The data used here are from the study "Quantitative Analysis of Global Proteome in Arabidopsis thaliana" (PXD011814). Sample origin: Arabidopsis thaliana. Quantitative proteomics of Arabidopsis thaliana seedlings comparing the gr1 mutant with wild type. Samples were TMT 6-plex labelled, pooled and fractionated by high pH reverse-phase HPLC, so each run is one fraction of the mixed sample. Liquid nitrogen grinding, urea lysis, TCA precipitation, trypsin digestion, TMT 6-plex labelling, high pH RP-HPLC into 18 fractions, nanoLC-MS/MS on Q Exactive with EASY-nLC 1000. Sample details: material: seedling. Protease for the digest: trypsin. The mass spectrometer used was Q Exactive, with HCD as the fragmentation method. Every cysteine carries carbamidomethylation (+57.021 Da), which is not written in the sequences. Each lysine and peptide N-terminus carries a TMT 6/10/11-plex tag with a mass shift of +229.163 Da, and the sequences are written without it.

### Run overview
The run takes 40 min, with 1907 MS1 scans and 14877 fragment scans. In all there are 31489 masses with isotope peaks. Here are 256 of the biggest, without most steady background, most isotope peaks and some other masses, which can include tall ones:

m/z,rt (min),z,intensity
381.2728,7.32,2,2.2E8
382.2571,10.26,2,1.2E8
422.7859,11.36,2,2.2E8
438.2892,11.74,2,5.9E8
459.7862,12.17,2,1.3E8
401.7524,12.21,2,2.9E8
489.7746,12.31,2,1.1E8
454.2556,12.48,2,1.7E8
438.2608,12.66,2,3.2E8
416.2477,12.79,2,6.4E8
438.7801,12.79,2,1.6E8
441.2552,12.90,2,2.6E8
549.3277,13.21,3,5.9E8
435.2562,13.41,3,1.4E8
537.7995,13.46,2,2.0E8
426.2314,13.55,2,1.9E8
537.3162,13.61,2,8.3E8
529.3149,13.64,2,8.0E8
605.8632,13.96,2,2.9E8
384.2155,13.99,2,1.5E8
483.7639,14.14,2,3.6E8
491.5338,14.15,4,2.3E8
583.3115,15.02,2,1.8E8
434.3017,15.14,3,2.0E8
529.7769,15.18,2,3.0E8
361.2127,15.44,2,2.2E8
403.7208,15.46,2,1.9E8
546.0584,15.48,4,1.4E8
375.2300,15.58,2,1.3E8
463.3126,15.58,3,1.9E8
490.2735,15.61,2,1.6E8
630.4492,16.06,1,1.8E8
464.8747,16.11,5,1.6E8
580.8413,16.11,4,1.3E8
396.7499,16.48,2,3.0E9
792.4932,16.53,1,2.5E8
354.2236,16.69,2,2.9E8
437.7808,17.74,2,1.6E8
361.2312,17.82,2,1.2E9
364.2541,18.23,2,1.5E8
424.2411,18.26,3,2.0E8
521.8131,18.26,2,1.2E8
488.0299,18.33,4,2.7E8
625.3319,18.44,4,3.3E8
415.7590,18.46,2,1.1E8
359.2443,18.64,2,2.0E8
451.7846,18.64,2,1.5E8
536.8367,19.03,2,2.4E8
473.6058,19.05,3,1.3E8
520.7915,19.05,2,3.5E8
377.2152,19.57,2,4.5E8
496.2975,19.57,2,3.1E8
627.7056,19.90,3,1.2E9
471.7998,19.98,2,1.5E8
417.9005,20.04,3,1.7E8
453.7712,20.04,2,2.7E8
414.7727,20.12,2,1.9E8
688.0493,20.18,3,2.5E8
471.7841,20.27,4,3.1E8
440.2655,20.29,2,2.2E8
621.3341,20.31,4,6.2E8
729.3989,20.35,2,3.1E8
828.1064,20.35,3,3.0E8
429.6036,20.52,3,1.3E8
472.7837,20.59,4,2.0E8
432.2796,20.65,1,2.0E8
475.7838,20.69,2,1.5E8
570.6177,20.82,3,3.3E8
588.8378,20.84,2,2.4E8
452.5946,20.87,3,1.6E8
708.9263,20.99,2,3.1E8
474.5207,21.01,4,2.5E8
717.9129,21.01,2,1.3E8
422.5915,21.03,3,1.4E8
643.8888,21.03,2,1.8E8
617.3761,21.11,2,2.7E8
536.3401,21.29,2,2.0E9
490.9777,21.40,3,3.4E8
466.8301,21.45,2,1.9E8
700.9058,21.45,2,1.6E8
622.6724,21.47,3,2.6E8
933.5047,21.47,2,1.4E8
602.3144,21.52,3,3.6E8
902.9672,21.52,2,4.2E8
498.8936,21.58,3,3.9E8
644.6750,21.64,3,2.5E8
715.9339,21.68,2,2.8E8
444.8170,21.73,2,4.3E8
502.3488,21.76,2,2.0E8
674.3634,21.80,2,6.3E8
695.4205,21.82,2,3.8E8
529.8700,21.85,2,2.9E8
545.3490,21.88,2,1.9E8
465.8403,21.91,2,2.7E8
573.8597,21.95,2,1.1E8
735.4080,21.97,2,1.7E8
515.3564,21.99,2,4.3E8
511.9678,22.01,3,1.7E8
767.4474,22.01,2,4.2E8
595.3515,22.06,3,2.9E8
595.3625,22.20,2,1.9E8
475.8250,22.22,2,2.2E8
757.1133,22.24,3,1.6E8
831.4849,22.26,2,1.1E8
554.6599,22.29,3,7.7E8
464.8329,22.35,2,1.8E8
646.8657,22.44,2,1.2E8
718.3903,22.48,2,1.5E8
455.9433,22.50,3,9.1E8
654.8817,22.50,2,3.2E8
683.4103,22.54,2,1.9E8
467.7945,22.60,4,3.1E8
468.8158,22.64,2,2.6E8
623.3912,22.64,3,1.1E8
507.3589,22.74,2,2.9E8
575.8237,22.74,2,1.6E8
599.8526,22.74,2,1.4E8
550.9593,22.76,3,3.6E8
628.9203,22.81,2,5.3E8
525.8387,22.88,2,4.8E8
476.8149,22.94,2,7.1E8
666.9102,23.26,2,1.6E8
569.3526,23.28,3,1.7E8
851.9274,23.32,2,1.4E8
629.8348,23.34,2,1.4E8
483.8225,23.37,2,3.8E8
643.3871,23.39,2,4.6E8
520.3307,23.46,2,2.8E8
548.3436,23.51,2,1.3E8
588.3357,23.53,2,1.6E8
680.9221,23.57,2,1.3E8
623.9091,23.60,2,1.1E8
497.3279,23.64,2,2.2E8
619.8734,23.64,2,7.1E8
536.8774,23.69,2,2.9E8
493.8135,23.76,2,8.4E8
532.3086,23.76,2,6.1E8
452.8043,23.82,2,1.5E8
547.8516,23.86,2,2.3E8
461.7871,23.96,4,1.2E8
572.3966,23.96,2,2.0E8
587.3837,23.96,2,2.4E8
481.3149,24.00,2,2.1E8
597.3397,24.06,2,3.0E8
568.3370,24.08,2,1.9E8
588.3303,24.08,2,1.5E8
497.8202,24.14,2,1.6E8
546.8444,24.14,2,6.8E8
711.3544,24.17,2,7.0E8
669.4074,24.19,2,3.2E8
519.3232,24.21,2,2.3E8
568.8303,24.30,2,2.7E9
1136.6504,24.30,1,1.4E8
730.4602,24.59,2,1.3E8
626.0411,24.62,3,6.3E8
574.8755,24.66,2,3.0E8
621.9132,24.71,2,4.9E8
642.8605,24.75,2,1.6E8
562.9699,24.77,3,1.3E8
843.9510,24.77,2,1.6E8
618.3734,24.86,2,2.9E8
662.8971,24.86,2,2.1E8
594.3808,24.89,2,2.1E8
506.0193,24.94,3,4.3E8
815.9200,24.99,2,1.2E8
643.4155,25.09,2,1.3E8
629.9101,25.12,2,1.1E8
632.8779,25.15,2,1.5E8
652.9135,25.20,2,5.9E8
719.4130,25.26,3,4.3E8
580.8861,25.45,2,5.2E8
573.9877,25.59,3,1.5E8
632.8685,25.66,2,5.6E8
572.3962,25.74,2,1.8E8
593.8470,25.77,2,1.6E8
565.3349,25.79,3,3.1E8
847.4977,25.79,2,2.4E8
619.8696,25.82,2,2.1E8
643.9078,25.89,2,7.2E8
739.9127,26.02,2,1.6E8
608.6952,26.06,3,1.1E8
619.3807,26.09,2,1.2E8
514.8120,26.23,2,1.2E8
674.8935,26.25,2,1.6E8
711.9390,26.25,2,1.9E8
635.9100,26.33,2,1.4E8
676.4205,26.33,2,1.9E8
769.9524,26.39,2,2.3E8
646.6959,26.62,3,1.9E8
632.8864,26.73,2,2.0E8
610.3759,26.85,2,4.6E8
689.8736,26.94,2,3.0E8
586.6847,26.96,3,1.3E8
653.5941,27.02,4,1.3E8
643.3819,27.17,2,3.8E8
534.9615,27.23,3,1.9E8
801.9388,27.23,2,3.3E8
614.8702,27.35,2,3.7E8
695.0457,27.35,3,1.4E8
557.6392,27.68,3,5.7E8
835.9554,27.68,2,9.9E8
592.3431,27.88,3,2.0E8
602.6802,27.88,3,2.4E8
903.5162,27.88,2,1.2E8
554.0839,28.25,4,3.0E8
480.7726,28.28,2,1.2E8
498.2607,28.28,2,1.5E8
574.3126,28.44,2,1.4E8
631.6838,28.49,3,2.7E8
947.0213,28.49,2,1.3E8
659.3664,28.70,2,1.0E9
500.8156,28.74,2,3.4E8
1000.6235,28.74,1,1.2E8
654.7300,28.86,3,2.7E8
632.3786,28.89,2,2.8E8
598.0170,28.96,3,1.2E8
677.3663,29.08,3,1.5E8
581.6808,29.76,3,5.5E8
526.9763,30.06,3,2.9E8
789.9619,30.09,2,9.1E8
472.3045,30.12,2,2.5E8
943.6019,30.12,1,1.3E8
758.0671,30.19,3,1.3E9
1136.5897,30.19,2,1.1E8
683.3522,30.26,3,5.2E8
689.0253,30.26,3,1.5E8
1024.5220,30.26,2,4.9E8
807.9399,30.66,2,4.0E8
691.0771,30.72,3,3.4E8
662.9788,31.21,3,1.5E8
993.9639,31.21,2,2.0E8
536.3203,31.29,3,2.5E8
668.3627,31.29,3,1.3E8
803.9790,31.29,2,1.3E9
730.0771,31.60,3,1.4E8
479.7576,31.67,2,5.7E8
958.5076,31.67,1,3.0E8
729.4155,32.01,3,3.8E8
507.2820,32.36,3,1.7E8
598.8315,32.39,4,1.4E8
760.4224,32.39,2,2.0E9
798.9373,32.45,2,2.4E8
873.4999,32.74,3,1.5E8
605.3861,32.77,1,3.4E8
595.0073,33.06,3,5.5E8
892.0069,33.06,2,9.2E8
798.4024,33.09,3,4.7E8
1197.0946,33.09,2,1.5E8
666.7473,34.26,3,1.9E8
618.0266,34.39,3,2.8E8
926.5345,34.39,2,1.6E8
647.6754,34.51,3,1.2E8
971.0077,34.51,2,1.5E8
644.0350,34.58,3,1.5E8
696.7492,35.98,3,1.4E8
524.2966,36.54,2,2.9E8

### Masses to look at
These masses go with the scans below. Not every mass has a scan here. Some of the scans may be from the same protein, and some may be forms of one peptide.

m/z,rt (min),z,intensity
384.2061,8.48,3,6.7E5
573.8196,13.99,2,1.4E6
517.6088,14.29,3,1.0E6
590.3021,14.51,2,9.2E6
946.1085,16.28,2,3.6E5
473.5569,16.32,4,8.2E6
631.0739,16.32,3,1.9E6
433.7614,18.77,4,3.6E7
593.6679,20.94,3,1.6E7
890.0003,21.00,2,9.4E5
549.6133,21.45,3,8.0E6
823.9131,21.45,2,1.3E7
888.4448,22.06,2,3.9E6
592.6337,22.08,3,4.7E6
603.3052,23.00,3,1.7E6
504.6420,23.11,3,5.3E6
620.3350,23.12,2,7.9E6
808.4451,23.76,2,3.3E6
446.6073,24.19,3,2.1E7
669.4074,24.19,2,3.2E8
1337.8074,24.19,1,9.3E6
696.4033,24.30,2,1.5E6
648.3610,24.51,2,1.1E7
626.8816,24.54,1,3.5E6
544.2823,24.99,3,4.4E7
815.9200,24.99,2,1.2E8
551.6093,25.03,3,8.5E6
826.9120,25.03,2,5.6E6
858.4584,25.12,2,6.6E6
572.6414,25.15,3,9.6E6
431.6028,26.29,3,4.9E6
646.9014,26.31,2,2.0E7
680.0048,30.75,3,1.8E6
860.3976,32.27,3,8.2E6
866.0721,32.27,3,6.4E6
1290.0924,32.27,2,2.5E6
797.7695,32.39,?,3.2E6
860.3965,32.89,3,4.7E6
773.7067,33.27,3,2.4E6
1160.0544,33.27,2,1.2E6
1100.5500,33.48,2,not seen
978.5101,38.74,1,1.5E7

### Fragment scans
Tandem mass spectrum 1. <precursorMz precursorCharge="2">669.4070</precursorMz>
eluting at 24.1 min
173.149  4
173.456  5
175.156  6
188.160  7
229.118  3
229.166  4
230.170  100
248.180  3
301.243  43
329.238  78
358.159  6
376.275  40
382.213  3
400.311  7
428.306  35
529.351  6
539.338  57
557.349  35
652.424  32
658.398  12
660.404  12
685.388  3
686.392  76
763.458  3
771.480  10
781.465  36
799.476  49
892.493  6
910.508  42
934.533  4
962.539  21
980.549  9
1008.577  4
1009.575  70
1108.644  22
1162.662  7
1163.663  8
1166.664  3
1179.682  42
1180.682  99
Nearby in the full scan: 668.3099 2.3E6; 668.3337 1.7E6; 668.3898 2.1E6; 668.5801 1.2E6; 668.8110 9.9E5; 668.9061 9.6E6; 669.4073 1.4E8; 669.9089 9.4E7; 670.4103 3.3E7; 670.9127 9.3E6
Labelled peaks:
y1 +K 376.275
y2 +Y 539.338
y3 +I 652.424
y4 +E 781.465
y5 +E 910.508
y6 +V 1009.575
b1 +V 329.238
b2 +V 428.306
b3 +E 557.349
b4 +E 686.392
b5 +I 799.476
b6 +Y 962.539
y4-H2O 763.458
y5-H2O 892.493
a1 301.243
a2 400.311
a3 529.351
a4 658.398
a5 771.480
parent-H2O++ 660.404
internal VE 229.118
internal VEE 358.159
whole tag 230.170
Putative IDs:
1) VVEEIYK, 0.98
Source protein: Glutamate--glyoxylate aminotransferase 1 (GGAT1, Q9LR30)

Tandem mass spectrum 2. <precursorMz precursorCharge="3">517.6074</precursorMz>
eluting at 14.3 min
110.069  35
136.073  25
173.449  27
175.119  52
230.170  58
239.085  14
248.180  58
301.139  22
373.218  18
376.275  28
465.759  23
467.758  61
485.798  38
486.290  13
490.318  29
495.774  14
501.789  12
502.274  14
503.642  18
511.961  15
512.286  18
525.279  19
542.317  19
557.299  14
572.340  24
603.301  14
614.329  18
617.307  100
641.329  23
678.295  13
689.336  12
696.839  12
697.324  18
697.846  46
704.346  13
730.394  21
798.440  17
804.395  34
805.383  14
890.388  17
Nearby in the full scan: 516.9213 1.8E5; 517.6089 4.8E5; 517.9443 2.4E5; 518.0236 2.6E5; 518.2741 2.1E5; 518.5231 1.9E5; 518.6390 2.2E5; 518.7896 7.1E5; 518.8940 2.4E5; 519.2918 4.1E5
Labelled peaks:
y1 +R 175.119
y3 +PT 373.218
y7++ 467.758
b4 617.307
b5 +L 730.394
y5-NH3 641.329
y6-NH3 804.395
imm(Y) 136.073
whole tag 230.170
Putative IDs:
1) ASNDLYERPTR, 0.98
Source protein: Armadillo repeat only 1 (ARO1, Q9SW41)

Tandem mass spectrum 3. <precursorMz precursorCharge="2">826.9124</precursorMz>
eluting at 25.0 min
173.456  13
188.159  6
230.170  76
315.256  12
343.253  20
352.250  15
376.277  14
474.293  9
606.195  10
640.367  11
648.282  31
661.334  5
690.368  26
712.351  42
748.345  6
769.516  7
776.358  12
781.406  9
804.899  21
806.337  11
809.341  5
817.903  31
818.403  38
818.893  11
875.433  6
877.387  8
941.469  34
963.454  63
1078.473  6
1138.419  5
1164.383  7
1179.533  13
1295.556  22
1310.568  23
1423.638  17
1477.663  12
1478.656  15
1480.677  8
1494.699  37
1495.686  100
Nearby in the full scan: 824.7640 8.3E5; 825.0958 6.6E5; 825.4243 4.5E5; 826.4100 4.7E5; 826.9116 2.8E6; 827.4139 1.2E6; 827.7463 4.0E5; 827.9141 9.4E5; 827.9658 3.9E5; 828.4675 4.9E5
Labelled peaks:
y1 +K 376.277
y6 941.469
y7 +D(+21.98) 1078.473
y8 +T 1179.533
y9 +M 1310.568
b1 +L 343.253
b2 +M 474.293
b4 +TD(+21.98) 712.351
a1 315.256
parent-H2O++ 817.903
parent-NH3++ 818.403
whole tag 230.170
Putative IDs:
1) LMTDGFNSCK + a sodium ion in place of a proton (+21.982 Da) (site open), 0.90
Source protein: Glutamate--glyoxylate aminotransferase 1 (GGAT1, Q9LR30)

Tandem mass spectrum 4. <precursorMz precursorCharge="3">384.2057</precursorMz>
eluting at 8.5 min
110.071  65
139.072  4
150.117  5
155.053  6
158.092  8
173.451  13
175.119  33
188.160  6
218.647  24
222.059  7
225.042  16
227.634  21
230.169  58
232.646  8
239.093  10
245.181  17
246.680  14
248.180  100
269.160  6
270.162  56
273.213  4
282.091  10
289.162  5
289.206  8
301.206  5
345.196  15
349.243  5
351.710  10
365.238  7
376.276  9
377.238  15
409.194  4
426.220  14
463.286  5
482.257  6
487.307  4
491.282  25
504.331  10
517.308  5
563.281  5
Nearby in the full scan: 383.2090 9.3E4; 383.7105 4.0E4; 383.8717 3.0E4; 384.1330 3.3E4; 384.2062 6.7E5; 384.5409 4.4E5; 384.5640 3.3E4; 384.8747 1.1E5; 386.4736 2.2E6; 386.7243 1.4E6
Labelled peaks:
y1 +R 175.119
y2 +N 289.162
y3 +H 426.220
y4 +H 563.281
b1 +F 377.238
b2 +N 491.282
y1-NH3 158.092
y3-NH3 409.194
a1 349.243
a2 463.286
imm(H) 110.071
whole tag 230.169
Putative IDs:
1) FNPHHNR, 0.99
Source protein: Eukaryotic translation initiation factor 3 subunit D (TIF3D1, P56820)

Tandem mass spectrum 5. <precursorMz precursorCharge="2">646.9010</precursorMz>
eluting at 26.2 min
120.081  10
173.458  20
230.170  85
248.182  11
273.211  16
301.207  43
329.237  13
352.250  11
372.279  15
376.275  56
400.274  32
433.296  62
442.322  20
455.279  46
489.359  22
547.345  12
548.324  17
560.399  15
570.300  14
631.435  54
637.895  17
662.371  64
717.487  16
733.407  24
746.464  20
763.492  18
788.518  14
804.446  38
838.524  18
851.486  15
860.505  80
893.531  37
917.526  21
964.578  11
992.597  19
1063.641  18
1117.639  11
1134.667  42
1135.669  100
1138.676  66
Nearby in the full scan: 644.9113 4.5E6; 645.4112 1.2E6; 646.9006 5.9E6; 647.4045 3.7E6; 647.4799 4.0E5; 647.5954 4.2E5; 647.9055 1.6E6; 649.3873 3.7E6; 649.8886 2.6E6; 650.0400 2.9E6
Labelled peaks:
y1 +K 376.275
y2 +I 489.359
y3 +A 560.399
y4 +A 631.435
y5 +D 746.464
y6 +F 893.531
y7 +V 992.597
b1 +A 301.207
b2 +V 400.274
b3 +F 547.345
b4 +D 662.371
b5 +A 733.407
b6 +A 804.446
b7 +I 917.526
a1 273.211
a2 372.279
parent-H2O++ 637.895
imm(F) 120.081
whole tag 230.170
Putative IDs:
1) AVFDAAIK, 0.99
Source protein: Rac-like GTP-binding protein ARAC5 (ARAC5, Q38937) (or a close relative)

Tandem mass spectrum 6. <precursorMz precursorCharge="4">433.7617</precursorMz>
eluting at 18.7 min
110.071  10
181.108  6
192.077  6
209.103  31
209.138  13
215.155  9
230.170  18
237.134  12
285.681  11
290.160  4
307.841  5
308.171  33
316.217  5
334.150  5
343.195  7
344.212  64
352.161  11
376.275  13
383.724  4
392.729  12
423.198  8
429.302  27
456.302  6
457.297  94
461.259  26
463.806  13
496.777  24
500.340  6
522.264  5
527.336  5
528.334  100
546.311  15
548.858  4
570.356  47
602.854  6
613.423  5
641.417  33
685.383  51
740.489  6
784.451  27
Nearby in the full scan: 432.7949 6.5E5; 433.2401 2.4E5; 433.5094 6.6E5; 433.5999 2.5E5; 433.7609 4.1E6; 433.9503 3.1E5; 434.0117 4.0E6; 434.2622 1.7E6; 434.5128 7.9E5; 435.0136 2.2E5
Labelled peaks:
y1 +K 376.275
y3 +HG 570.356
y3++ 285.681
y4 +D 685.383
y4++ 343.195
y5 +V 784.451
y5++ 392.729
y6++ +H 461.259
y6+++ 307.841
y7++ +A 496.777
y8++ +V 546.311
y9++ +I 602.854
b1 +N 344.212
b2 +I 457.297
b3 +A 528.334
b4 +I 641.417
b5 +V 740.489
y5-H2O++ 383.724
a1 316.217
a2 429.302
a3 500.340
a4 613.423
internal AH-CO 181.108
internal AH 209.103
internal HV-CO 209.138
internal HV 237.134
internal VAH 308.171
internal HVD 352.161
internal AHVD 423.198
imm(H) 110.071
whole tag 230.170
Putative IDs:
1) NIAIVAHVDHGK, 0.99
Source protein: Putative elongation factor TypA-like SVR3, chloroplastic (SVR3, F4K410)

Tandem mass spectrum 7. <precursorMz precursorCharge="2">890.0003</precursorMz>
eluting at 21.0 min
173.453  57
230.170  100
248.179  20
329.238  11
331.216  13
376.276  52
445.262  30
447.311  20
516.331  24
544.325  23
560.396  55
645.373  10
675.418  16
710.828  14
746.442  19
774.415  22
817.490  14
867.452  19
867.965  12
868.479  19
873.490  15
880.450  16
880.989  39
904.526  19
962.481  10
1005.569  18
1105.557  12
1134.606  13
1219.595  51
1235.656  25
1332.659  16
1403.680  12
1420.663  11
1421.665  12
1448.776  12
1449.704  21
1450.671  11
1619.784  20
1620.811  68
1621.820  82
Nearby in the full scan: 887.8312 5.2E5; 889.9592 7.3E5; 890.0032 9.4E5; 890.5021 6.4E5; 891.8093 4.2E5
Labelled peaks:
y1 +K 376.276
y2 +A 447.311
y3 +L 560.396
y4 +D 675.418
y5 +A 746.442
y6 +A 817.490
y7 +S 904.526
y8 +T 1005.569
y9 +E 1134.606
y10 +T 1235.656
y12 +NV 1448.776
b1 +T 331.216
b2 +N 445.262
b3 +V 544.325
b4 +T 645.373
b5 +E 774.415
b7 +TS 962.481
b10 +AAD 1219.595
b11 +L 1332.659
a3 516.331
parent-H2O++ 880.989
whole tag 230.170
Putative IDs:
1) TNVTETSAADLAK, 0.99
Source protein: At1g63610 (F24D7.19, Q9CAC8)

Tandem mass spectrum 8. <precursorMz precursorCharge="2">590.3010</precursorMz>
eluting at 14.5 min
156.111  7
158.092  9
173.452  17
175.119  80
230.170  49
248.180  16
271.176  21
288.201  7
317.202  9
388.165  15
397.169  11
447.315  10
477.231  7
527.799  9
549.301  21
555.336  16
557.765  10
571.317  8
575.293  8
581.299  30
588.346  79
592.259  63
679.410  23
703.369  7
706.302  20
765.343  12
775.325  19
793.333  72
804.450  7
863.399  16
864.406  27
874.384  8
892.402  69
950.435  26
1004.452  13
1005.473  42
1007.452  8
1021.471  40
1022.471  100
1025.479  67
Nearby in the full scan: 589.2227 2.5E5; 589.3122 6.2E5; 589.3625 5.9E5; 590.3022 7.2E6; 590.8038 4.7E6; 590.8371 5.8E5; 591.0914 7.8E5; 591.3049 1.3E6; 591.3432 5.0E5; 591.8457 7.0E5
Labelled peaks:
y1 +R 175.119
y2 +L 288.201
y5 +NSV 588.346
y6 +D 703.369
y7 +C 863.399
b1 +S 317.202
b2 +C 477.231
b3 +D 592.259
b4 +N 706.302
b5 +S 793.333
b6 +V 892.402
y1-NH3 158.092
y2-NH3 271.176
y5-NH3 571.317
b5-H2O 775.325
b6-H2O 874.384
a5 765.343
a6 864.406
parent-H2O++ 581.299
whole tag 230.170
Putative IDs:
1) SCDNSVLR, 0.99
Source protein: COP9 signalosome complex subunit 6a (CSN6A, Q8W206)

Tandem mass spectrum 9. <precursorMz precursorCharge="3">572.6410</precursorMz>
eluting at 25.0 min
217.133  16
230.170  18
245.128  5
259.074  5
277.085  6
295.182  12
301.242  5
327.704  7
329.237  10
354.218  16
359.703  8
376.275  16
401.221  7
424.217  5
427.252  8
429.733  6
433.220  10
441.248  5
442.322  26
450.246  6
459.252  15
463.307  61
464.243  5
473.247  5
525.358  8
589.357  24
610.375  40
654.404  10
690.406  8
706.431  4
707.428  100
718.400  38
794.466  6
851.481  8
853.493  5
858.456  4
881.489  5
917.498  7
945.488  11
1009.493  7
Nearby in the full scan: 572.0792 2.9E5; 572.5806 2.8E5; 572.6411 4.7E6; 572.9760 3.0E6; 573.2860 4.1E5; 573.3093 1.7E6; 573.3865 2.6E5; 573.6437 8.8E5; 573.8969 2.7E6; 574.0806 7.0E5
Labelled peaks:
y1 +K 376.275
y2 +S 463.307
y3 +F 610.375
y4 +P 707.428
y4++ 354.218
y5 +S 794.466
y6 +G 851.481
b1 +V 329.237
b2 +L 442.322
b3 +M(+15.99) 589.357
b4 +E 718.400
b7 +M(+15.99)GS 1009.493
y4-NH3 690.406
b3-CH4SO 525.358
b4-CH4SO 654.404
b7-CH4SO 945.488
a1 301.242
parent++ 858.456
internal PF-CO 217.133
internal PF 245.128
internal M(+15.99)E-H2O 259.074
internal M(+15.99)E 277.085
whole tag 230.170
Putative IDs:
1) VLM(+15.99)EM(+15.99)GSPFSK, 0.99
Source protein: Glutamate--glyoxylate aminotransferase 1 (GGAT1, Q9LR30)

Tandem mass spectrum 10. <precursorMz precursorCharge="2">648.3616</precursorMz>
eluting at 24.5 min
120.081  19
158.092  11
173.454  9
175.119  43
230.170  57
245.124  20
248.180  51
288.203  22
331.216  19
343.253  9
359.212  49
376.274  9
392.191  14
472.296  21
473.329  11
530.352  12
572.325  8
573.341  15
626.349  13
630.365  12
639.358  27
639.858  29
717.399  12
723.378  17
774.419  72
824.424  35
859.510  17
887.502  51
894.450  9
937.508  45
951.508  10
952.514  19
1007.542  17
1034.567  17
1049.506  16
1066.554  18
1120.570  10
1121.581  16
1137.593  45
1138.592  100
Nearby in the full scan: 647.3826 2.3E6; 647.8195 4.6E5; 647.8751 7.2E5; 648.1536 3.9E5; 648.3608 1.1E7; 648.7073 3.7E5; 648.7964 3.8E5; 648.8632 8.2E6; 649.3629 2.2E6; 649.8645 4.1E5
Labelled peaks:
y1 +R 175.119
y7 723.378
y8 +T 824.424
y9 +I 937.508
b1 +E 359.212
b2 +I 472.296
b3 +T 573.341
b4 +G 630.365
b5 +S 717.399
b6 +G 774.419
b7 +I 887.502
b8 +F 1034.567
y1-NH3 158.092
y2-NH3 245.124
y3-NH3 392.191
a1 331.216
a7 859.510
parent-H2O++ 639.358
imm(F) 120.081
whole tag 230.170
parent-H2O++ isotope 639.858
Putative IDs:
1) EITGSGIFSR, 0.99
Source protein: N-lysine methyltransferase (At1g78150, F4IA48)

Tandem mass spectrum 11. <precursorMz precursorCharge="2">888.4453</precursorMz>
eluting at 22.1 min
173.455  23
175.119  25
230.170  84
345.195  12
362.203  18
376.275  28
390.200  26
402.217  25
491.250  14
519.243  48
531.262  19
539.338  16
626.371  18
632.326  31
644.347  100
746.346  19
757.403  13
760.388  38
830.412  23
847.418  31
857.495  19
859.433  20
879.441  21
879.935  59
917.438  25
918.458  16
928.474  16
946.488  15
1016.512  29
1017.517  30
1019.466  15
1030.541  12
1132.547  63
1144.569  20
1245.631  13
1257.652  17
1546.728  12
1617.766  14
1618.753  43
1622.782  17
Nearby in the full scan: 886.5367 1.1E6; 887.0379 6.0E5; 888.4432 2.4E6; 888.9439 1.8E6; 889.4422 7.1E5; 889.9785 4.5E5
Labelled peaks:
y1 +R 175.119
y4 +NNQ 531.262
y5 +L 644.347
y7 +AD 830.412
y9 +SV 1016.512
y10 +Q 1144.569
y11 +L 1257.652
b1 +C 390.200
b2 +E 519.243
b3 +L 632.326
b4 +Q 760.388
b5 +S 847.418
b6 +V 946.488
b7 +A 1017.517
b8 +D 1132.547
b9 +L 1245.631
b6-H2O 928.474
a1 362.203
a2 491.250
parent-H2O++ 879.441
parent-NH3++ 879.935
whole tag 230.170
Putative IDs:
1) CELQSVADLNNQR, 0.99
Source protein: Eukaryotic translation initiation factor 3 subunit D (TIF3D1, P56820)

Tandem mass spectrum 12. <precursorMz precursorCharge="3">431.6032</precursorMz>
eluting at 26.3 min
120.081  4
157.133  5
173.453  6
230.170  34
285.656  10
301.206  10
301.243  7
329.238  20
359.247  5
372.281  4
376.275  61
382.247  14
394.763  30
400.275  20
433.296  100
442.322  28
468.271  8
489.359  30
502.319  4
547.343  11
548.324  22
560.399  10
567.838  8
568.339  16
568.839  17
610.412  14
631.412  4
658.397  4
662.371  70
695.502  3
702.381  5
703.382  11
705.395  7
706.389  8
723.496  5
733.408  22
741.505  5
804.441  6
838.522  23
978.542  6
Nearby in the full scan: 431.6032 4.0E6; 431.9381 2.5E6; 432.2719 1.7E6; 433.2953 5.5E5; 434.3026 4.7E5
Same neutral mass as scan 5, in a different charge state and at about the same time. Shared peaks include scan 5's b2, b3, b4, b5, b6, y1, y2 and y3.
Labelled peaks:
y1 +K 376.275
y2 +I 489.359
y3 +A 560.399
b1 +A 301.206
b2 +V 400.275
b3 +F 547.343
b4 +D 662.371
b5 +A 733.408
b6 +A 804.441
y1-NH3 359.247
a2 372.281
imm(F) 120.081
whole tag 230.170
Putative IDs:
1) AVFDAAIK, 0.99
Source protein: Rac-like GTP-binding protein ARAC5 (ARAC5, Q38937) (or a close relative)

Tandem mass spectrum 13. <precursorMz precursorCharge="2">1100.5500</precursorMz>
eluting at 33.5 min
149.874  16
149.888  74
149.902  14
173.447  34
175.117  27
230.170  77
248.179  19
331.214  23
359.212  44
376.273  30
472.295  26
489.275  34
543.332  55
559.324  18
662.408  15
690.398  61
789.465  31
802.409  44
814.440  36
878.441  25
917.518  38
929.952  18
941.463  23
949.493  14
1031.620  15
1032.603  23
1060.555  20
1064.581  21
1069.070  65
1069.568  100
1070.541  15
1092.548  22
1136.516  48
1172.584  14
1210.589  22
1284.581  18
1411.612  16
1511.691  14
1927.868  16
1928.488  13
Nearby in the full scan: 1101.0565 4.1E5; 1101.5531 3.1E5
Labelled peaks:
y1 +R 175.117
y4 +NVT 489.275
y9 1136.516
y11 +QF 1411.612
b1 +E 359.212
b2 +I 472.295
b3 +A 543.332
b4 +F 690.398
b5 +V 789.465
b6 +Q 917.518
b7 +F 1064.581
a1 331.214
a4 662.408
whole tag 230.170
Putative IDs:
1) EIAFVQFPQCFDNVTR, 0.90
Source protein: Cellulose synthase-like protein E1 (CSLE1, Q8VZK9)

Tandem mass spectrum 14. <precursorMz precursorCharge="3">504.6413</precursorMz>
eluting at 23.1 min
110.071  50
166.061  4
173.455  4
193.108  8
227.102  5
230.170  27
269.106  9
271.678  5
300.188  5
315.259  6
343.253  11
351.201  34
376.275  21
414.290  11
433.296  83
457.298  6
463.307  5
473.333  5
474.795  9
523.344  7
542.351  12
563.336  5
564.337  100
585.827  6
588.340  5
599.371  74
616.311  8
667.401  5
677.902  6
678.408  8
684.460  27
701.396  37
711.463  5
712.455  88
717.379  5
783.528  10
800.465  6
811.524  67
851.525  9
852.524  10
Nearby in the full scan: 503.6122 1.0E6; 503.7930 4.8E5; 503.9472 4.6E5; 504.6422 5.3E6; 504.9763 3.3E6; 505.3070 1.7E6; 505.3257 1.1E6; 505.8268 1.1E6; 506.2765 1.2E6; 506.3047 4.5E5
Labelled peaks:
y1 +K 376.275
y2 +G 433.296
y3 +M 564.337
y4 +H 701.396
y4++ 351.201
y5 +V 800.465
b1 +I 343.253
b2 +A 414.290
b3 +Q 542.351
b4 +G 599.371
b5 +L 712.455
b6 +V 811.524
b7++ +H 474.795
a1 315.259
a5 684.460
a6 783.528
internal HM 269.106
imm(H) 110.071
whole tag 230.170
Putative IDs:
1) IAQGLVHMGK, 0.99
Source protein: 26S proteasome non-ATPase regulatory subunit 2 homolog A (RPN1A, Q9SIV2)

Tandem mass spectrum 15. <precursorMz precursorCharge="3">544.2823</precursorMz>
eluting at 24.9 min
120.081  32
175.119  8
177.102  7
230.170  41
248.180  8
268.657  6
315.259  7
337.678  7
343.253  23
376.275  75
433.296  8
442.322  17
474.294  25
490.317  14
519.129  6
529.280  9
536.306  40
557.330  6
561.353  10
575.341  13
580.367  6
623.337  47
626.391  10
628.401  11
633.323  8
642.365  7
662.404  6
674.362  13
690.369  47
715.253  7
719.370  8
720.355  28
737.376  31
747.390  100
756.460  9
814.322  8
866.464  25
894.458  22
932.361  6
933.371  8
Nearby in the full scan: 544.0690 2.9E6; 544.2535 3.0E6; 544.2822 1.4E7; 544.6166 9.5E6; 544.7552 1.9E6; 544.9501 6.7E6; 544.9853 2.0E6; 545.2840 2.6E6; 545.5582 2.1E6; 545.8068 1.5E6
Relative to scan 3, the neutral mass is about 21.99 Da lighter. Shared peaks include scan 3's b1, b2 and y1. Moved by the same mass: that scan's b4 to 690.369.
Labelled peaks:
y1 +K 376.275
y2 +C 536.306
y2++ 268.657
y3 +S 623.337
y4 +N 737.376
b1 +L 343.253
b2 +M 474.294
b3 +T 575.341
b4 +D 690.369
b5 +G 747.390
b6 +F 894.458
y4-H2O 719.370
y4-NH3 720.355
b3-H2O 557.330
a1 315.259
a6 866.464
imm(F) 120.081
whole tag 230.170
Putative IDs:
1) LMTDGFNSCK, 0.99
Source protein: Glutamate--glyoxylate aminotransferase 1 (GGAT1, Q9LR30)
Likely also present: LVWQTNTANK/3 at m/z 544.99, with b2 442.322, y2 490.317, y3 561.353, b3 628.401, y4 662.404, b4 756.460

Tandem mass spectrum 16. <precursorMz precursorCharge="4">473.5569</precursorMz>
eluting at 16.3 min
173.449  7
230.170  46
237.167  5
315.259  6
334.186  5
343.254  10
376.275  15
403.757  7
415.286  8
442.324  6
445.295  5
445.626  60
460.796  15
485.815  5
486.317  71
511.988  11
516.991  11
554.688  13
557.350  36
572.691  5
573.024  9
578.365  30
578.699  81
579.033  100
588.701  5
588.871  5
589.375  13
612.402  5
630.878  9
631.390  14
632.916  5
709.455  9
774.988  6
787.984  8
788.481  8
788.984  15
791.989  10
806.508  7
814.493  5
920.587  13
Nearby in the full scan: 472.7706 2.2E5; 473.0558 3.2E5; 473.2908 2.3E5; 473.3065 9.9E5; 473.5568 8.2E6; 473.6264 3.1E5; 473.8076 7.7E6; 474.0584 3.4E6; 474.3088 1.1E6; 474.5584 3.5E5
Labelled peaks:
y1 +K 376.275
y2++ +P 237.167
y6 920.587
y6++ 460.796
y8+++ +GK 445.626
y10++ +VD 774.988
y10+++ 516.991
b1 +L 343.254
b2 +V 442.324
b3 +D 557.350
b5++ +GK 486.317
y3-NH3 612.402
y4-NH3 709.455
y5-NH3 806.508
y5-NH3++ 403.757
a1 315.259
internal GK 415.286
whole tag 230.170
Putative IDs:
1) LVDGKPPPRPK, 0.99
Source protein: Eukaryotic translation initiation factor 3 subunit D (TIF3D1, P56820)

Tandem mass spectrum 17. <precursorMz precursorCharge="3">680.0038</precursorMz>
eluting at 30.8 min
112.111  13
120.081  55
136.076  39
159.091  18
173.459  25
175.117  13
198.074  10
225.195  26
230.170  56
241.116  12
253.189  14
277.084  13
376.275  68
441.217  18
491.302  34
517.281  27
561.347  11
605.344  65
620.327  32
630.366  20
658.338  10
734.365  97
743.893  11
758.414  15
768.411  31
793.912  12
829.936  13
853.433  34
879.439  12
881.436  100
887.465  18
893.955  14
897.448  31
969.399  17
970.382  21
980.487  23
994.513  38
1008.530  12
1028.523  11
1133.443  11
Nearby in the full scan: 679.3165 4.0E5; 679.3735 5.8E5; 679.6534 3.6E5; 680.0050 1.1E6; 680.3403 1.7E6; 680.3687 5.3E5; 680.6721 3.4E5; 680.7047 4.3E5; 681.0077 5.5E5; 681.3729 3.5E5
Labelled peaks:
y1 +K 376.275
y2 +D 491.302
y3 +N 605.344
y4 +Y 768.411
y5 +E 897.448
b3 +FNE 620.327
b4 +N 734.365
b5 +F 881.436
b6 +L 994.513
y5-H2O 879.439
y6-CH4SO 980.487
a5 853.433
internal M(+15.99)E 277.084
imm(F) 120.081
imm(Y) 136.076
whole tag 230.170
Putative IDs:
1) FNENFLM(+15.99)EYNDK, 0.80
2) FQDNFLM(+15.99)EYNDK, 0.10
More than one peptide fits the precursor and some of the fragments.

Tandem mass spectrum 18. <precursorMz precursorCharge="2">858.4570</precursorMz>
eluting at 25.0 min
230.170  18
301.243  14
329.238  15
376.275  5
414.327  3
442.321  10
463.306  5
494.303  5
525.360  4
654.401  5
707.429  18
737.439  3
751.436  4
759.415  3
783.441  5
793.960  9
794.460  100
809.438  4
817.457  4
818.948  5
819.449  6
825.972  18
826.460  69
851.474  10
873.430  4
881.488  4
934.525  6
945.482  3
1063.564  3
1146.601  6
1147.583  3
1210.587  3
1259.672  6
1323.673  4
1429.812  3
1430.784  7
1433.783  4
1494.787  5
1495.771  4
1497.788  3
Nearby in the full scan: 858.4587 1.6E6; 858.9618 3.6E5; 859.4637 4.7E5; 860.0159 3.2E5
Same neutral mass as scan 9, in a different charge state and at about the same time. Recurring here: scan 9's b1, b2, y1, y2, y4, y5 and y6.
Labelled peaks:
y1 +K 376.275
y2 +S 463.306
y4 +PF 707.429
y5 +S 794.460
y6 +G 851.474
b1 +V 329.238
b2 +L 442.321
y8-CH4SO 1063.564
y9-CH4SO 1210.587
y10-CH4SO 1323.673
b3-CH4SO 525.360
b4-CH4SO 654.401
b7-CH4SO 945.482
a1 301.243
a2 414.327
parent-CH4SO++ 826.460
whole tag 230.170
Putative IDs:
1) VLM(+15.99)EM(+15.99)GSPFSK, 0.99
Source protein: Glutamate--glyoxylate aminotransferase 1 (GGAT1, Q9LR30)

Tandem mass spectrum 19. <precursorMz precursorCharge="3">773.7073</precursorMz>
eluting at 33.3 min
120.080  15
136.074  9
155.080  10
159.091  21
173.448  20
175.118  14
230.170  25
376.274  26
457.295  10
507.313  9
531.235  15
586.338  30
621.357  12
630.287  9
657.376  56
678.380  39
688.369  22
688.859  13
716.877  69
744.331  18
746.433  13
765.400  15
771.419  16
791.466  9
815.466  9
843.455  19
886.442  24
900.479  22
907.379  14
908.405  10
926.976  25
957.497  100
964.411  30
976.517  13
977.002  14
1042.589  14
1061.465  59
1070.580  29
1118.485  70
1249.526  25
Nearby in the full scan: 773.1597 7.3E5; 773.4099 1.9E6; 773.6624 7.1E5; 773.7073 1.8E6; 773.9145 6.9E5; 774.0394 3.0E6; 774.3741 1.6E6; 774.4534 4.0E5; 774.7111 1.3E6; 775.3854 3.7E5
Labelled peaks:
y1 +R 175.118
y4 +YYE 630.287
y5 +N 744.331
y7 +GY 964.411
y8 +P 1061.465
y8++ 531.235
y9 +G 1118.485
y10 +M 1249.526
b2 +NL 457.295
b3 +E 586.338
b4 +A 657.376
b5 +W 843.455
b6 +G 900.479
b7 +G 957.497
b8 +L 1070.580
a8 1042.589
internal GP 155.080
imm(Y) 136.074
imm(W) 159.091
whole tag 230.170
Putative IDs:
1) NLEAWGGLMGPGYNYYER, 0.99
Source protein: PLAT domain-containing protein 2 (PLAT2, Q9SIE7)

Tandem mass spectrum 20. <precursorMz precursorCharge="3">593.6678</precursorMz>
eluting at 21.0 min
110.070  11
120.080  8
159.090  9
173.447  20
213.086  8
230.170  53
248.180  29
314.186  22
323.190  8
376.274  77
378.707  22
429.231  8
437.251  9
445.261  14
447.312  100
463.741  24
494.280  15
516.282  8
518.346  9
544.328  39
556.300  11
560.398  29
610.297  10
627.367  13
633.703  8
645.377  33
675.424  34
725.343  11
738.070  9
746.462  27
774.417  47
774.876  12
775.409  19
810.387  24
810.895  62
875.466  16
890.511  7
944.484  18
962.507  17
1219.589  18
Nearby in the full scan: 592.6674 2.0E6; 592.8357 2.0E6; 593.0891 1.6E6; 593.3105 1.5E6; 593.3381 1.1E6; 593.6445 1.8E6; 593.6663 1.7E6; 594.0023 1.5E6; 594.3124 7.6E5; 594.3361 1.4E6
Same neutral mass as scan 7, in a different charge state and at about the same time. Shared peaks include that scan's b3, b4, b5, b10, y1, y2, y3 and y4.
Labelled peaks:
y1 +K 376.274
y2 +A 447.312
y3 +L 560.398
y4 +D 675.424
y5 +A 746.462
b2 +TN 445.261
b3 +V 544.328
b4 +T 645.377
b5 +E 774.417
b6 +T 875.466
b7 +S 962.507
b10 +AAD 1219.589
b4-H2O 627.367
b7-H2O 944.484
whole tag 230.170
Putative IDs:
1) TNVTETSAADLAK, 0.99
Source protein: At1g63610 (F24D7.19, Q9CAC8)

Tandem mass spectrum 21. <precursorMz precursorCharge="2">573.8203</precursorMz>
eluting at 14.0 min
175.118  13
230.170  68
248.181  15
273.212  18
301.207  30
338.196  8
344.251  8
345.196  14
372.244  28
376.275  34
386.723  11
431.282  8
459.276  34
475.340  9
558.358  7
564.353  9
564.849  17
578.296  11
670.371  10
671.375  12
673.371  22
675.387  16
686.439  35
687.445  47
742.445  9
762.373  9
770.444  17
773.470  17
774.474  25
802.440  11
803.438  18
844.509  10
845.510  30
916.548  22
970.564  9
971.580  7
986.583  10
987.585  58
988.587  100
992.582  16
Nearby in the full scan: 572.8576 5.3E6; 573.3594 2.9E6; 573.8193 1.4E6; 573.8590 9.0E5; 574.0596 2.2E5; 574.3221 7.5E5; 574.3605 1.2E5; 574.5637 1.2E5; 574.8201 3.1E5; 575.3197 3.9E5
Labelled peaks:
y1 +R 175.118
y7 802.440
b1 +D 345.196
b4 +SLQ 673.371
whole tag 230.170
Putative IDs:
1) DSLQPTTR, 0.40
Source protein: Protein BLISTER (BLI, Q9LIQ9), if the peptide is right
Likely also present: AASPNVK/2 at m/z 572.86, with b2 372.244, y1 376.275, b3 459.276, b5 670.371, y4 686.439, y5 773.470, y6 844.509

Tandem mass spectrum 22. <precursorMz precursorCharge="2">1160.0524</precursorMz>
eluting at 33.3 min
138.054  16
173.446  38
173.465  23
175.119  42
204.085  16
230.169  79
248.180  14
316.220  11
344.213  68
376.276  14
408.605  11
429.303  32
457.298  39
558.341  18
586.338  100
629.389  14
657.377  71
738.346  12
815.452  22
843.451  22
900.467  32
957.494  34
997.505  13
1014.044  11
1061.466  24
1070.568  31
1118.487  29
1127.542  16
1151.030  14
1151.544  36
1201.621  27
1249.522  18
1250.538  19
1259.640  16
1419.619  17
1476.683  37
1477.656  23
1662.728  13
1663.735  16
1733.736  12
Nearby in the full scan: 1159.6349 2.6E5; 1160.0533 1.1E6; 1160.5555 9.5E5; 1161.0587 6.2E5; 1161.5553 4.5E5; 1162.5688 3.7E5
The same neutral mass as scan 19, in a different charge state and at about the same time. Recurring here: scan 19's b5, b6, b7, b8, y1, y8, y9 and y10.
Labelled peaks:
y1 +R 175.119
y8 1061.466
y9 +G 1118.487
y10 +M 1249.522
y12 +GL 1419.619
y14 +WG 1662.728
b1 +N 344.213
b2 +L 457.298
b3 +E 586.338
b4 +A 657.377
b5 +W 843.451
b6 +G 900.467
b7 +G 957.494
b8 +L 1070.568
b9 +M 1201.621
a1 316.220
a2 429.303
a3 558.341
parent-H2O++ 1151.030
parent-NH3++ 1151.544
whole tag 230.169
y14 isotope 1663.735
Putative IDs:
1) NLEAWGGLMGPGYNYYER, 0.99
Source protein: PLAT domain-containing protein 2 (PLAT2, Q9SIE7)

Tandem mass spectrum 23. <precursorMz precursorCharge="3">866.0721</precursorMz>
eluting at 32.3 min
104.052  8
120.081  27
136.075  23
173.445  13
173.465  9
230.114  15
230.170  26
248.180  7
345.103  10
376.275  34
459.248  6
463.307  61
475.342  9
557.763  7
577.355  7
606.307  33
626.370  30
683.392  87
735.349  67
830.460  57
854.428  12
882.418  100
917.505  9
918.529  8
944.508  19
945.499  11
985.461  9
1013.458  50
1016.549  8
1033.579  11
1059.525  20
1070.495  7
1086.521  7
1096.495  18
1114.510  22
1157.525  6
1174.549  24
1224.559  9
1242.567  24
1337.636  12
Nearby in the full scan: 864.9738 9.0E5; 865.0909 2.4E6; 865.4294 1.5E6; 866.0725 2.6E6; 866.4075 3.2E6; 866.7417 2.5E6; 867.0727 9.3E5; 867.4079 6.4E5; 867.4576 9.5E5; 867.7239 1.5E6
Labelled peaks:
y1 +K 376.275
y2 +S 463.307
y3 +Y 626.370
y4 +G 683.392
y5 +F 830.460
y7 +NN(+0.98) 1059.525
y8 +D 1174.549
b3 +FND 606.307
b4 +E 735.349
b5 +F 882.418
y8-NH3 1157.525
a5 854.428
internal TQ 230.114
internal DNN(+0.98) 345.103
imm(M) 104.052
imm(F) 120.081
imm(Y) 136.075
whole tag 230.170
Putative IDs:
1) FNDEFM(+15.99)TQYDNN(+0.98)FGYSK via the M+1 peak, 0.55
2) FNDEFM(+15.99)TQYDN(+0.98)NFGYSK via the M+1 peak, 0.30
3) FNDEFM(+15.99)TQYDNNFGYSK via the M+2 peak, 0.05
Either deamidation, or the instrument picked a heavier isotope.
Source protein: Glutamate--glyoxylate aminotransferase 1 (GGAT1, Q9LR30)

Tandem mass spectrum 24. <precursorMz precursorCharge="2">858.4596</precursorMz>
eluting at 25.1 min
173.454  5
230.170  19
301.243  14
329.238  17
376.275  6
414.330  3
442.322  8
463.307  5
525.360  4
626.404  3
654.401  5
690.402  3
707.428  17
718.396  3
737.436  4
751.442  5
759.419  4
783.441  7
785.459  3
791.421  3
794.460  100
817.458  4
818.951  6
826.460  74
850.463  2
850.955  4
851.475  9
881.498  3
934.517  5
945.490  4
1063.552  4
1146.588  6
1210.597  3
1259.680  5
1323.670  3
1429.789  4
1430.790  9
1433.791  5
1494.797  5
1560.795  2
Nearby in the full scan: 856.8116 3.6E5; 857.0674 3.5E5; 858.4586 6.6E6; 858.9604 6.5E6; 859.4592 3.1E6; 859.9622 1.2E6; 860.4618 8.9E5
Same neutral mass as scan 9, at another charge and at about the same time. The peaks in common include scan 9's b1, b2, b4, y1, y2, y4, y5 and y6.
Labelled peaks:
y1 +K 376.275
y2 +S 463.307
y4 +PF 707.428
y5 +S 794.460
y6 +G 851.475
b1 +V 329.238
b2 +L 442.322
b4 +M(+15.99)E 718.396
y4-NH3 690.402
y7-CH4SO 934.517
y9-CH4SO 1210.597
y10-CH4SO 1323.670
b3-CH4SO 525.360
b4-CH4SO 654.401
b7-CH4SO 945.490
a1 301.243
a2 414.330
parent-CH4SO++ 826.460
whole tag 230.170
Putative IDs:
1) VLM(+15.99)EM(+15.99)GSPFSK, 0.99
Source protein: Glutamate--glyoxylate aminotransferase 1 (GGAT1, Q9LR30)

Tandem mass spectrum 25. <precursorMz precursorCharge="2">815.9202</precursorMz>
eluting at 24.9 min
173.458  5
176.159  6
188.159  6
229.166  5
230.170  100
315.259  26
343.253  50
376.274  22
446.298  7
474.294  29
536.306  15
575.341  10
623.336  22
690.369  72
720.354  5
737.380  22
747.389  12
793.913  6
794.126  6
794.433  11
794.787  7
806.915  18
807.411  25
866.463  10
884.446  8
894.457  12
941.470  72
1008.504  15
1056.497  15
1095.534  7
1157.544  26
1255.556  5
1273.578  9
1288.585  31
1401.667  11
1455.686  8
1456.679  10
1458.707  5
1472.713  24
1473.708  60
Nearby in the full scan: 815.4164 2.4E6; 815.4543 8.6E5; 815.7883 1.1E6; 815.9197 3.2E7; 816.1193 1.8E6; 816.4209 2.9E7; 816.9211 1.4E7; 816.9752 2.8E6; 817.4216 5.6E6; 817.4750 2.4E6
The same neutral mass as scan 15, at another charge and at about the same time. Shared peaks include that scan's b3, b4, b5, b6, y1, y2, y3 and y4.
Labelled peaks:
y1 +K 376.274
y2 +C 536.306
y3 +S 623.336
y4 +N 737.380
y5 +F 884.446
y6 +G 941.470
y7 +D 1056.497
y8 +T 1157.544
y9 +M 1288.585
b1 +L 343.253
b2 +M 474.294
b3 +T 575.341
b4 +D 690.369
b5 +G 747.389
b6 +F 894.457
b7 +N 1008.504
b8 +S 1095.534
b9 +C 1255.556
y4-NH3 720.354
a1 315.259
a2 446.298
a6 866.463
parent-H2O++ 806.915
parent-NH3++ 807.411
whole tag 230.170
Putative IDs:
1) LMTDGFNSCK, 0.99
Source protein: Glutamate--glyoxylate aminotransferase 1 (GGAT1, Q9LR30)

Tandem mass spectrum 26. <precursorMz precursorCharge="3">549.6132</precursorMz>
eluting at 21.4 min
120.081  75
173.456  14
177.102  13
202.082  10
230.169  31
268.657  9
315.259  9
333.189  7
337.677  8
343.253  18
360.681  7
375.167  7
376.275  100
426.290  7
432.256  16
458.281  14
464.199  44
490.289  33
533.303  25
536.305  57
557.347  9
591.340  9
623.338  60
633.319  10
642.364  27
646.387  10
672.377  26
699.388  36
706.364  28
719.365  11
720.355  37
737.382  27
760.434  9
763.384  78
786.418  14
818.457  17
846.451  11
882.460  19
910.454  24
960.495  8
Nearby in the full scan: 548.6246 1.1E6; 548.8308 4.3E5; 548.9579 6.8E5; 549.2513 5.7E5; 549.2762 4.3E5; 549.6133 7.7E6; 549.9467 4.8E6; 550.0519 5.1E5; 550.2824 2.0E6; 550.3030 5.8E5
Compared with scan 25, this peptide measures about 15.99 Da heavier. Recurring here: that scan's b1, y1, y2, y3 and y4. Shifted by that mass: scan 25's b2 to 490.289, b3 to 591.340, b4 to 706.364, b5 to 763.384, b6 to 910.454.
Labelled peaks:
y1 +K 376.275
y2 +C 536.305
y2++ 268.657
y3 +S 623.338
y4 +N 737.382
b1 +L 343.253
b2 +M(+15.99) 490.289
b3 +T 591.340
b4 +D 706.364
b5 +G 763.384
b6 +F 910.454
y4-H2O 719.365
y4-NH3 720.355
y4-NH3++ 360.681
b2-CH4SO 426.290
b4-CH4SO 642.364
b5-CH4SO 699.388
b6-CH4SO 846.451
b7-CH4SO 960.495
a1 315.259
a6 882.460
internal NS 202.082
imm(F) 120.081
whole tag 230.169
Putative IDs:
1) LM(+15.99)TDGFNSCK, 0.99
Source protein: Glutamate--glyoxylate aminotransferase 1 (GGAT1, Q9LR30)

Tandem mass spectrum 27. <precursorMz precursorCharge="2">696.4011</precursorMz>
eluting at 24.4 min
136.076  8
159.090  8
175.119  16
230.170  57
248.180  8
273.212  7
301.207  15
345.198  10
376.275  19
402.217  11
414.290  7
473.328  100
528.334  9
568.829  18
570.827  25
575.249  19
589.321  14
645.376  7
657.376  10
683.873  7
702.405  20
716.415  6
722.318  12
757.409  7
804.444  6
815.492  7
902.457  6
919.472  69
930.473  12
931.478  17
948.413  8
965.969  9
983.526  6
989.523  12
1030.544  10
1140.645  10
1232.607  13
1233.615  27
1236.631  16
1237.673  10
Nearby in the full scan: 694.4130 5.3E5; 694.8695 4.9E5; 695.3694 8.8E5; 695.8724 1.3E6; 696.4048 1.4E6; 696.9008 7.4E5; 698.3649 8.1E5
Labelled peaks:
y1 +K 376.275
y2 +P 473.328
b1 +A 301.207
b2 +L 414.290
b3 +N 528.334
b4 +E 657.376
b5 +F 804.444
b6 +D 919.472
a1 273.212
whole tag 230.170
Putative IDs:
1) ALNEFDPK, 0.99
Source protein: Eukaryotic translation initiation factor 3 subunit D (TIF3D1, P56820)

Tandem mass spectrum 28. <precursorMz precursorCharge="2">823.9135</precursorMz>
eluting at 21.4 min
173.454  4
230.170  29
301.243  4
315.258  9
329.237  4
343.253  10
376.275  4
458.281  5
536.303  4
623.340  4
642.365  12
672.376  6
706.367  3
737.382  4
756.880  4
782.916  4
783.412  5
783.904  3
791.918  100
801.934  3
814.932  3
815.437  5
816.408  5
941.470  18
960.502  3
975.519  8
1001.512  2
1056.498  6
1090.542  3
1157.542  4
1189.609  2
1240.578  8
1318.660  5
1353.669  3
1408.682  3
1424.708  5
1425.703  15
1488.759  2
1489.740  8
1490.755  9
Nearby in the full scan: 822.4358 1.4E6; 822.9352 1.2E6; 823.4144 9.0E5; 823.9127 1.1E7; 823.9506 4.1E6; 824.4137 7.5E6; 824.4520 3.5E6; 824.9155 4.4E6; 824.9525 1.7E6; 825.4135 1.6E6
Same neutral mass as scan 26, in a different charge state and at about the same time. Shared peaks include scan 26's b1, b4, y1, y2, y3 and y4.
Labelled peaks:
y1 +K 376.275
y2 +C 536.303
y3 +S 623.340
y4 +N 737.382
y6 +GF 941.470
y7 +D 1056.498
y8 +T 1157.542
b1 +L 343.253
b4 +M(+15.99)TD 706.367
y9-CH4SO 1240.578
b4-CH4SO 642.365
b7-CH4SO 960.502
a1 315.258
parent-CH4SO++ 791.918
whole tag 230.170
Putative IDs:
1) LM(+15.99)TDGFNSCK, 0.99
Source protein: Glutamate--glyoxylate aminotransferase 1 (GGAT1, Q9LR30)

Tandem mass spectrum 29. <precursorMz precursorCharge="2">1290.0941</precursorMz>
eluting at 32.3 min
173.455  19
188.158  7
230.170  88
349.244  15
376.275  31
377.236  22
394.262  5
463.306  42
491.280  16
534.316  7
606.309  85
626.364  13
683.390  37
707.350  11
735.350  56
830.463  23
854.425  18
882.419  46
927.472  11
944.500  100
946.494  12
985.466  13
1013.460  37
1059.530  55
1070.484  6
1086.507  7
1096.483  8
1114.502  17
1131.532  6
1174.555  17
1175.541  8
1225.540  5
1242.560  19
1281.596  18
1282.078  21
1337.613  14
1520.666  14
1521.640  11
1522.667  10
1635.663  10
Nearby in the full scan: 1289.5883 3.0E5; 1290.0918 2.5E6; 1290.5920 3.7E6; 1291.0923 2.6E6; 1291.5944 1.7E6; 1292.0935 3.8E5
Labelled peaks:
y1 +K 376.275
y2 +S 463.306
y3 +Y 626.364
y4 +G 683.390
y5 +F 830.463
y6 +N 944.500
y7 +N(+0.98) 1059.530
y8 +D 1174.555
y9 +Y 1337.613
b1 +F 377.236
b2 +N 491.280
b3 +D 606.309
b4 +E 735.350
b5 +F 882.419
b6 +M 1013.460
b7 +T 1114.502
b8 +Q 1242.560
b10 +YD 1520.666
b11 +N(+0.98) 1635.663
y6-NH3 927.472
b7-H2O 1096.483
b8-NH3 1225.540
a1 349.244
a4 707.350
a5 854.425
a6 985.466
a7 1086.507
whole tag 230.170
Putative IDs:
1) FNDEFMTQYDN(+0.98)NFGYSK, 0.99
Source protein: Glutamate--glyoxylate aminotransferase 1 (GGAT1, Q9LR30)

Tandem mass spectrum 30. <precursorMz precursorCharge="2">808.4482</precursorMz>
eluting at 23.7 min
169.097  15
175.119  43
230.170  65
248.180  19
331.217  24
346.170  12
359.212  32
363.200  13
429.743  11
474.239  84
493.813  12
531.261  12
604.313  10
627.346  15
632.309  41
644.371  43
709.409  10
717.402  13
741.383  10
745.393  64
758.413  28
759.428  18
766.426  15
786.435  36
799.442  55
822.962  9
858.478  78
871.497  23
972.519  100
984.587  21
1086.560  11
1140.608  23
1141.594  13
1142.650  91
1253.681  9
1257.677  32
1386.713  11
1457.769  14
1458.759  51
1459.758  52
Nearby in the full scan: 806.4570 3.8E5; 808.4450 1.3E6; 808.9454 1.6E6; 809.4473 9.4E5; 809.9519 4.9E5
Labelled peaks:
y1 +R 175.119
y3 +TS 363.200
y6 +PAI 644.371
y7 +N 758.413
y8 +L 871.497
y9 +L 984.587
y11 +GT 1142.650
y12 +D 1257.677
b1 +E 359.212
b2 +D 474.239
b3 +G 531.261
b4 +T 632.309
b5 +L 745.393
b6 +L 858.478
b7 +N 972.519
b9 +PA 1140.608
b10 +I 1253.681
y3-NH3 346.170
y6-NH3 627.346
y7-NH3 741.383
a1 331.217
a4 604.313
a5 717.402
parent-H2O++ 799.442
internal PA 169.097
whole tag 230.170
Putative IDs:
1) EDGTLLNPAITSR, 0.99
Source protein: Signal recognition particle 19 kDa protein (SRP19, Q943Z6)

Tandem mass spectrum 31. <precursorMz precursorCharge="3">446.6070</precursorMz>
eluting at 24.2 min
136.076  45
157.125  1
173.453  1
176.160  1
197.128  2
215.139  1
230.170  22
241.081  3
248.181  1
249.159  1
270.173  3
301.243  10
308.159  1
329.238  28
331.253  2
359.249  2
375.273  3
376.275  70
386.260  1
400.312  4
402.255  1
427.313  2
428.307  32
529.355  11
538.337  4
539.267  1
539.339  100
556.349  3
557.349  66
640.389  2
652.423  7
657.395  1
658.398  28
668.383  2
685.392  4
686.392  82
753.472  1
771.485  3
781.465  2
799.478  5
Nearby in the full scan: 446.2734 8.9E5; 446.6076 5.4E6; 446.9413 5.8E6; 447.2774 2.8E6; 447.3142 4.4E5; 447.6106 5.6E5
Same neutral mass as scan 1, in a different charge state and at about the same time. The peaks in common include that scan's b2, b3, b4, b5, y1, y2, y3 and y4.
Labelled peaks:
y1 +K 376.275
y2 +Y 539.339
y2++ 270.173
y3 +I 652.423
y4 +E 781.465
b1 +V 329.238
b2 +V 428.307
b3 +E 557.349
b4 +E 686.392
b5 +I 799.478
y1-NH3 359.249
b4-H2O 668.383
a1 301.243
a2 400.312
a3 529.355
a4 658.398
a5 771.485
imm(Y) 136.076
whole tag 230.170
Putative IDs:
1) VVEEIYK, 0.98
Source protein: Glutamate--glyoxylate aminotransferase 1 (GGAT1, Q9LR30)

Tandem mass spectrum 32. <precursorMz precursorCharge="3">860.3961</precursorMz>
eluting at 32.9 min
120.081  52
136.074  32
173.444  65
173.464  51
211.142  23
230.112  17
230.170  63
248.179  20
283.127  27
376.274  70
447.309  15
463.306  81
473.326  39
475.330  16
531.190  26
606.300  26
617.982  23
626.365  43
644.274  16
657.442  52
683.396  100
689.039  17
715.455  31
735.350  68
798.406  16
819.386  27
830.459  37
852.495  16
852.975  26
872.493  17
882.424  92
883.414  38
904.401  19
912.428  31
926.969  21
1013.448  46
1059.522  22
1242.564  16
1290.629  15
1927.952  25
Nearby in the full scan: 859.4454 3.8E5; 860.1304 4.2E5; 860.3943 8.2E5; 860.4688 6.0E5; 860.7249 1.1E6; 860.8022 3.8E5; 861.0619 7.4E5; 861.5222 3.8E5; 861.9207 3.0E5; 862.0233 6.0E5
Same neutral mass as scan 29, in a different charge state. A modification may sit on another residue here, which would move the fragments between the two sites. Shared peaks include scan 29's b6, b8, y1, y2, y3, y4, y5 and y7.
Labelled peaks:
y1 +K 376.274
y2 +S 463.306
y3 +Y 626.365
y4 +G 683.396
y5 +F 830.459
y7 +NN(+0.98) 1059.522
b3 +FND 606.300
b4 +E 735.350
b5 +F 882.424
b6 +M 1013.448
b8 +TQ 1242.564
internal TQ 230.112
imm(F) 120.081
imm(Y) 136.074
whole tag 230.170
Putative IDs:
1) FNDEFMTQYDNN(+0.98)FGYSK, 0.60
2) FNDEFMTQYDN(+0.98)NFGYSK, 0.30
Source protein: Glutamate--glyoxylate aminotransferase 1 (GGAT1, Q9LR30)

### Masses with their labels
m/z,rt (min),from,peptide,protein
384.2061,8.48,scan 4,FNPHHNR,TIF3D1
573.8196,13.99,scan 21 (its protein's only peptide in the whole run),DSLQPTTR (only a guess),"BLI, if the peptide is right (rests on one peptide)"
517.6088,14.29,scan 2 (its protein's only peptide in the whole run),ASNDLYERPTR,ARO1 (rests on one peptide)
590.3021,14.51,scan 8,SCDNSVLR,CSN6A
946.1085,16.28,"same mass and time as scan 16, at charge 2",LVDGKPPPRPK,TIF3D1
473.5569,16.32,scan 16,LVDGKPPPRPK,TIF3D1
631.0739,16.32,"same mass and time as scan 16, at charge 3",LVDGKPPPRPK,TIF3D1
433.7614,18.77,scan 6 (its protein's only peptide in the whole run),NIAIVAHVDHGK,SVR3 (rests on one peptide)
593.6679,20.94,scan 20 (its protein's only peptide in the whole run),TNVTETSAADLAK,F24D7.19 (rests on one peptide)
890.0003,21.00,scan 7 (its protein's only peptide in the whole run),TNVTETSAADLAK,F24D7.19 (rests on one peptide)
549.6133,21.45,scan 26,LM(+15.99)TDGFNSCK,GGAT1
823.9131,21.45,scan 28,LM(+15.99)TDGFNSCK,GGAT1
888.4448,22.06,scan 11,CELQSVADLNNQR,TIF3D1
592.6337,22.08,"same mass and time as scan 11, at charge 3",CELQSVADLNNQR,TIF3D1
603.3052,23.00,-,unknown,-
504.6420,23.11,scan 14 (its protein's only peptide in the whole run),IAQGLVHMGK,RPN1A (rests on one peptide)
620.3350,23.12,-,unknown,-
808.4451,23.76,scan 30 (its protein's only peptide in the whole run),EDGTLLNPAITSR,SRP19 (rests on one peptide)
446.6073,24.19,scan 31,VVEEIYK,GGAT1
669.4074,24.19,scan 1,VVEEIYK,GGAT1
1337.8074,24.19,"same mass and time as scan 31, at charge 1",VVEEIYK,GGAT1
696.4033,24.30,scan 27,ALNEFDPK,TIF3D1
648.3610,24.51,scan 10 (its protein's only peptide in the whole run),EITGSGIFSR,N-lysine methyltransferase (F4IA48) (rests on one peptide)
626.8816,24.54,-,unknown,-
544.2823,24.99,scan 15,LMTDGFNSCK,GGAT1
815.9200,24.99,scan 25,LMTDGFNSCK,GGAT1
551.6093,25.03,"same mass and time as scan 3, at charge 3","LMTDGFNSCK, carrying a sodium ion in place of a proton (+21.982 Da) at an undetermined site",GGAT1
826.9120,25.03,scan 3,"LMTDGFNSCK and a sodium ion in place of a proton (+21.982 Da), position not fixed by the fragments",GGAT1
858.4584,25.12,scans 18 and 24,VLM(+15.99)EM(+15.99)GSPFSK,GGAT1
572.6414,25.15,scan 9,VLM(+15.99)EM(+15.99)GSPFSK,GGAT1
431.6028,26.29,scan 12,AVFDAAIK,ARAC5 (or a close relative)
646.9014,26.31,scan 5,AVFDAAIK,ARAC5 (or a close relative)
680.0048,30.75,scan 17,FNENFLM(+15.99)EYNDK (uncertain),-
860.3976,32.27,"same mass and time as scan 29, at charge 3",FNDEFMTQYDN(+0.98)NFGYSK,GGAT1
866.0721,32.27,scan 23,FNDEFM(+15.99)TQYDNN(+0.98)FGYSK via the M+1 peak (uncertain),GGAT1
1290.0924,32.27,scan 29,FNDEFMTQYDN(+0.98)NFGYSK,GGAT1
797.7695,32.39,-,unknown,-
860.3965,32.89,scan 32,FNDEFMTQYDNN(+0.98)FGYSK (uncertain),GGAT1
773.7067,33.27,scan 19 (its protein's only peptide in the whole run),NLEAWGGLMGPGYNYYER,PLAT2 (rests on one peptide)
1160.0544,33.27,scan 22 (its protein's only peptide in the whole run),NLEAWGGLMGPGYNYYER,PLAT2 (rests on one peptide)
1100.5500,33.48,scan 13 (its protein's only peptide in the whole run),EIAFVQFPQCFDNVTR,CSLE1 (rests on one peptide)
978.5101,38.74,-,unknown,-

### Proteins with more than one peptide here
- Scans 1, 3, 9, 15, 18, 23, 24, 25, 26, 28, 29, 31 and 32: 4 peptides of Glutamate--glyoxylate aminotransferase 1 (GGAT1, Q9LR30). These scans cover residues 269-279, 313-319, 369-378 and 464-480 of its 481 residues.
- Scans 4, 11, 16 and 27: 4 peptides of Eukaryotic translation initiation factor 3 subunit D (TIF3D1, P56820). These scans cover residues 112-122, 129-135, 396-408 and 415-422 of its 591 residues.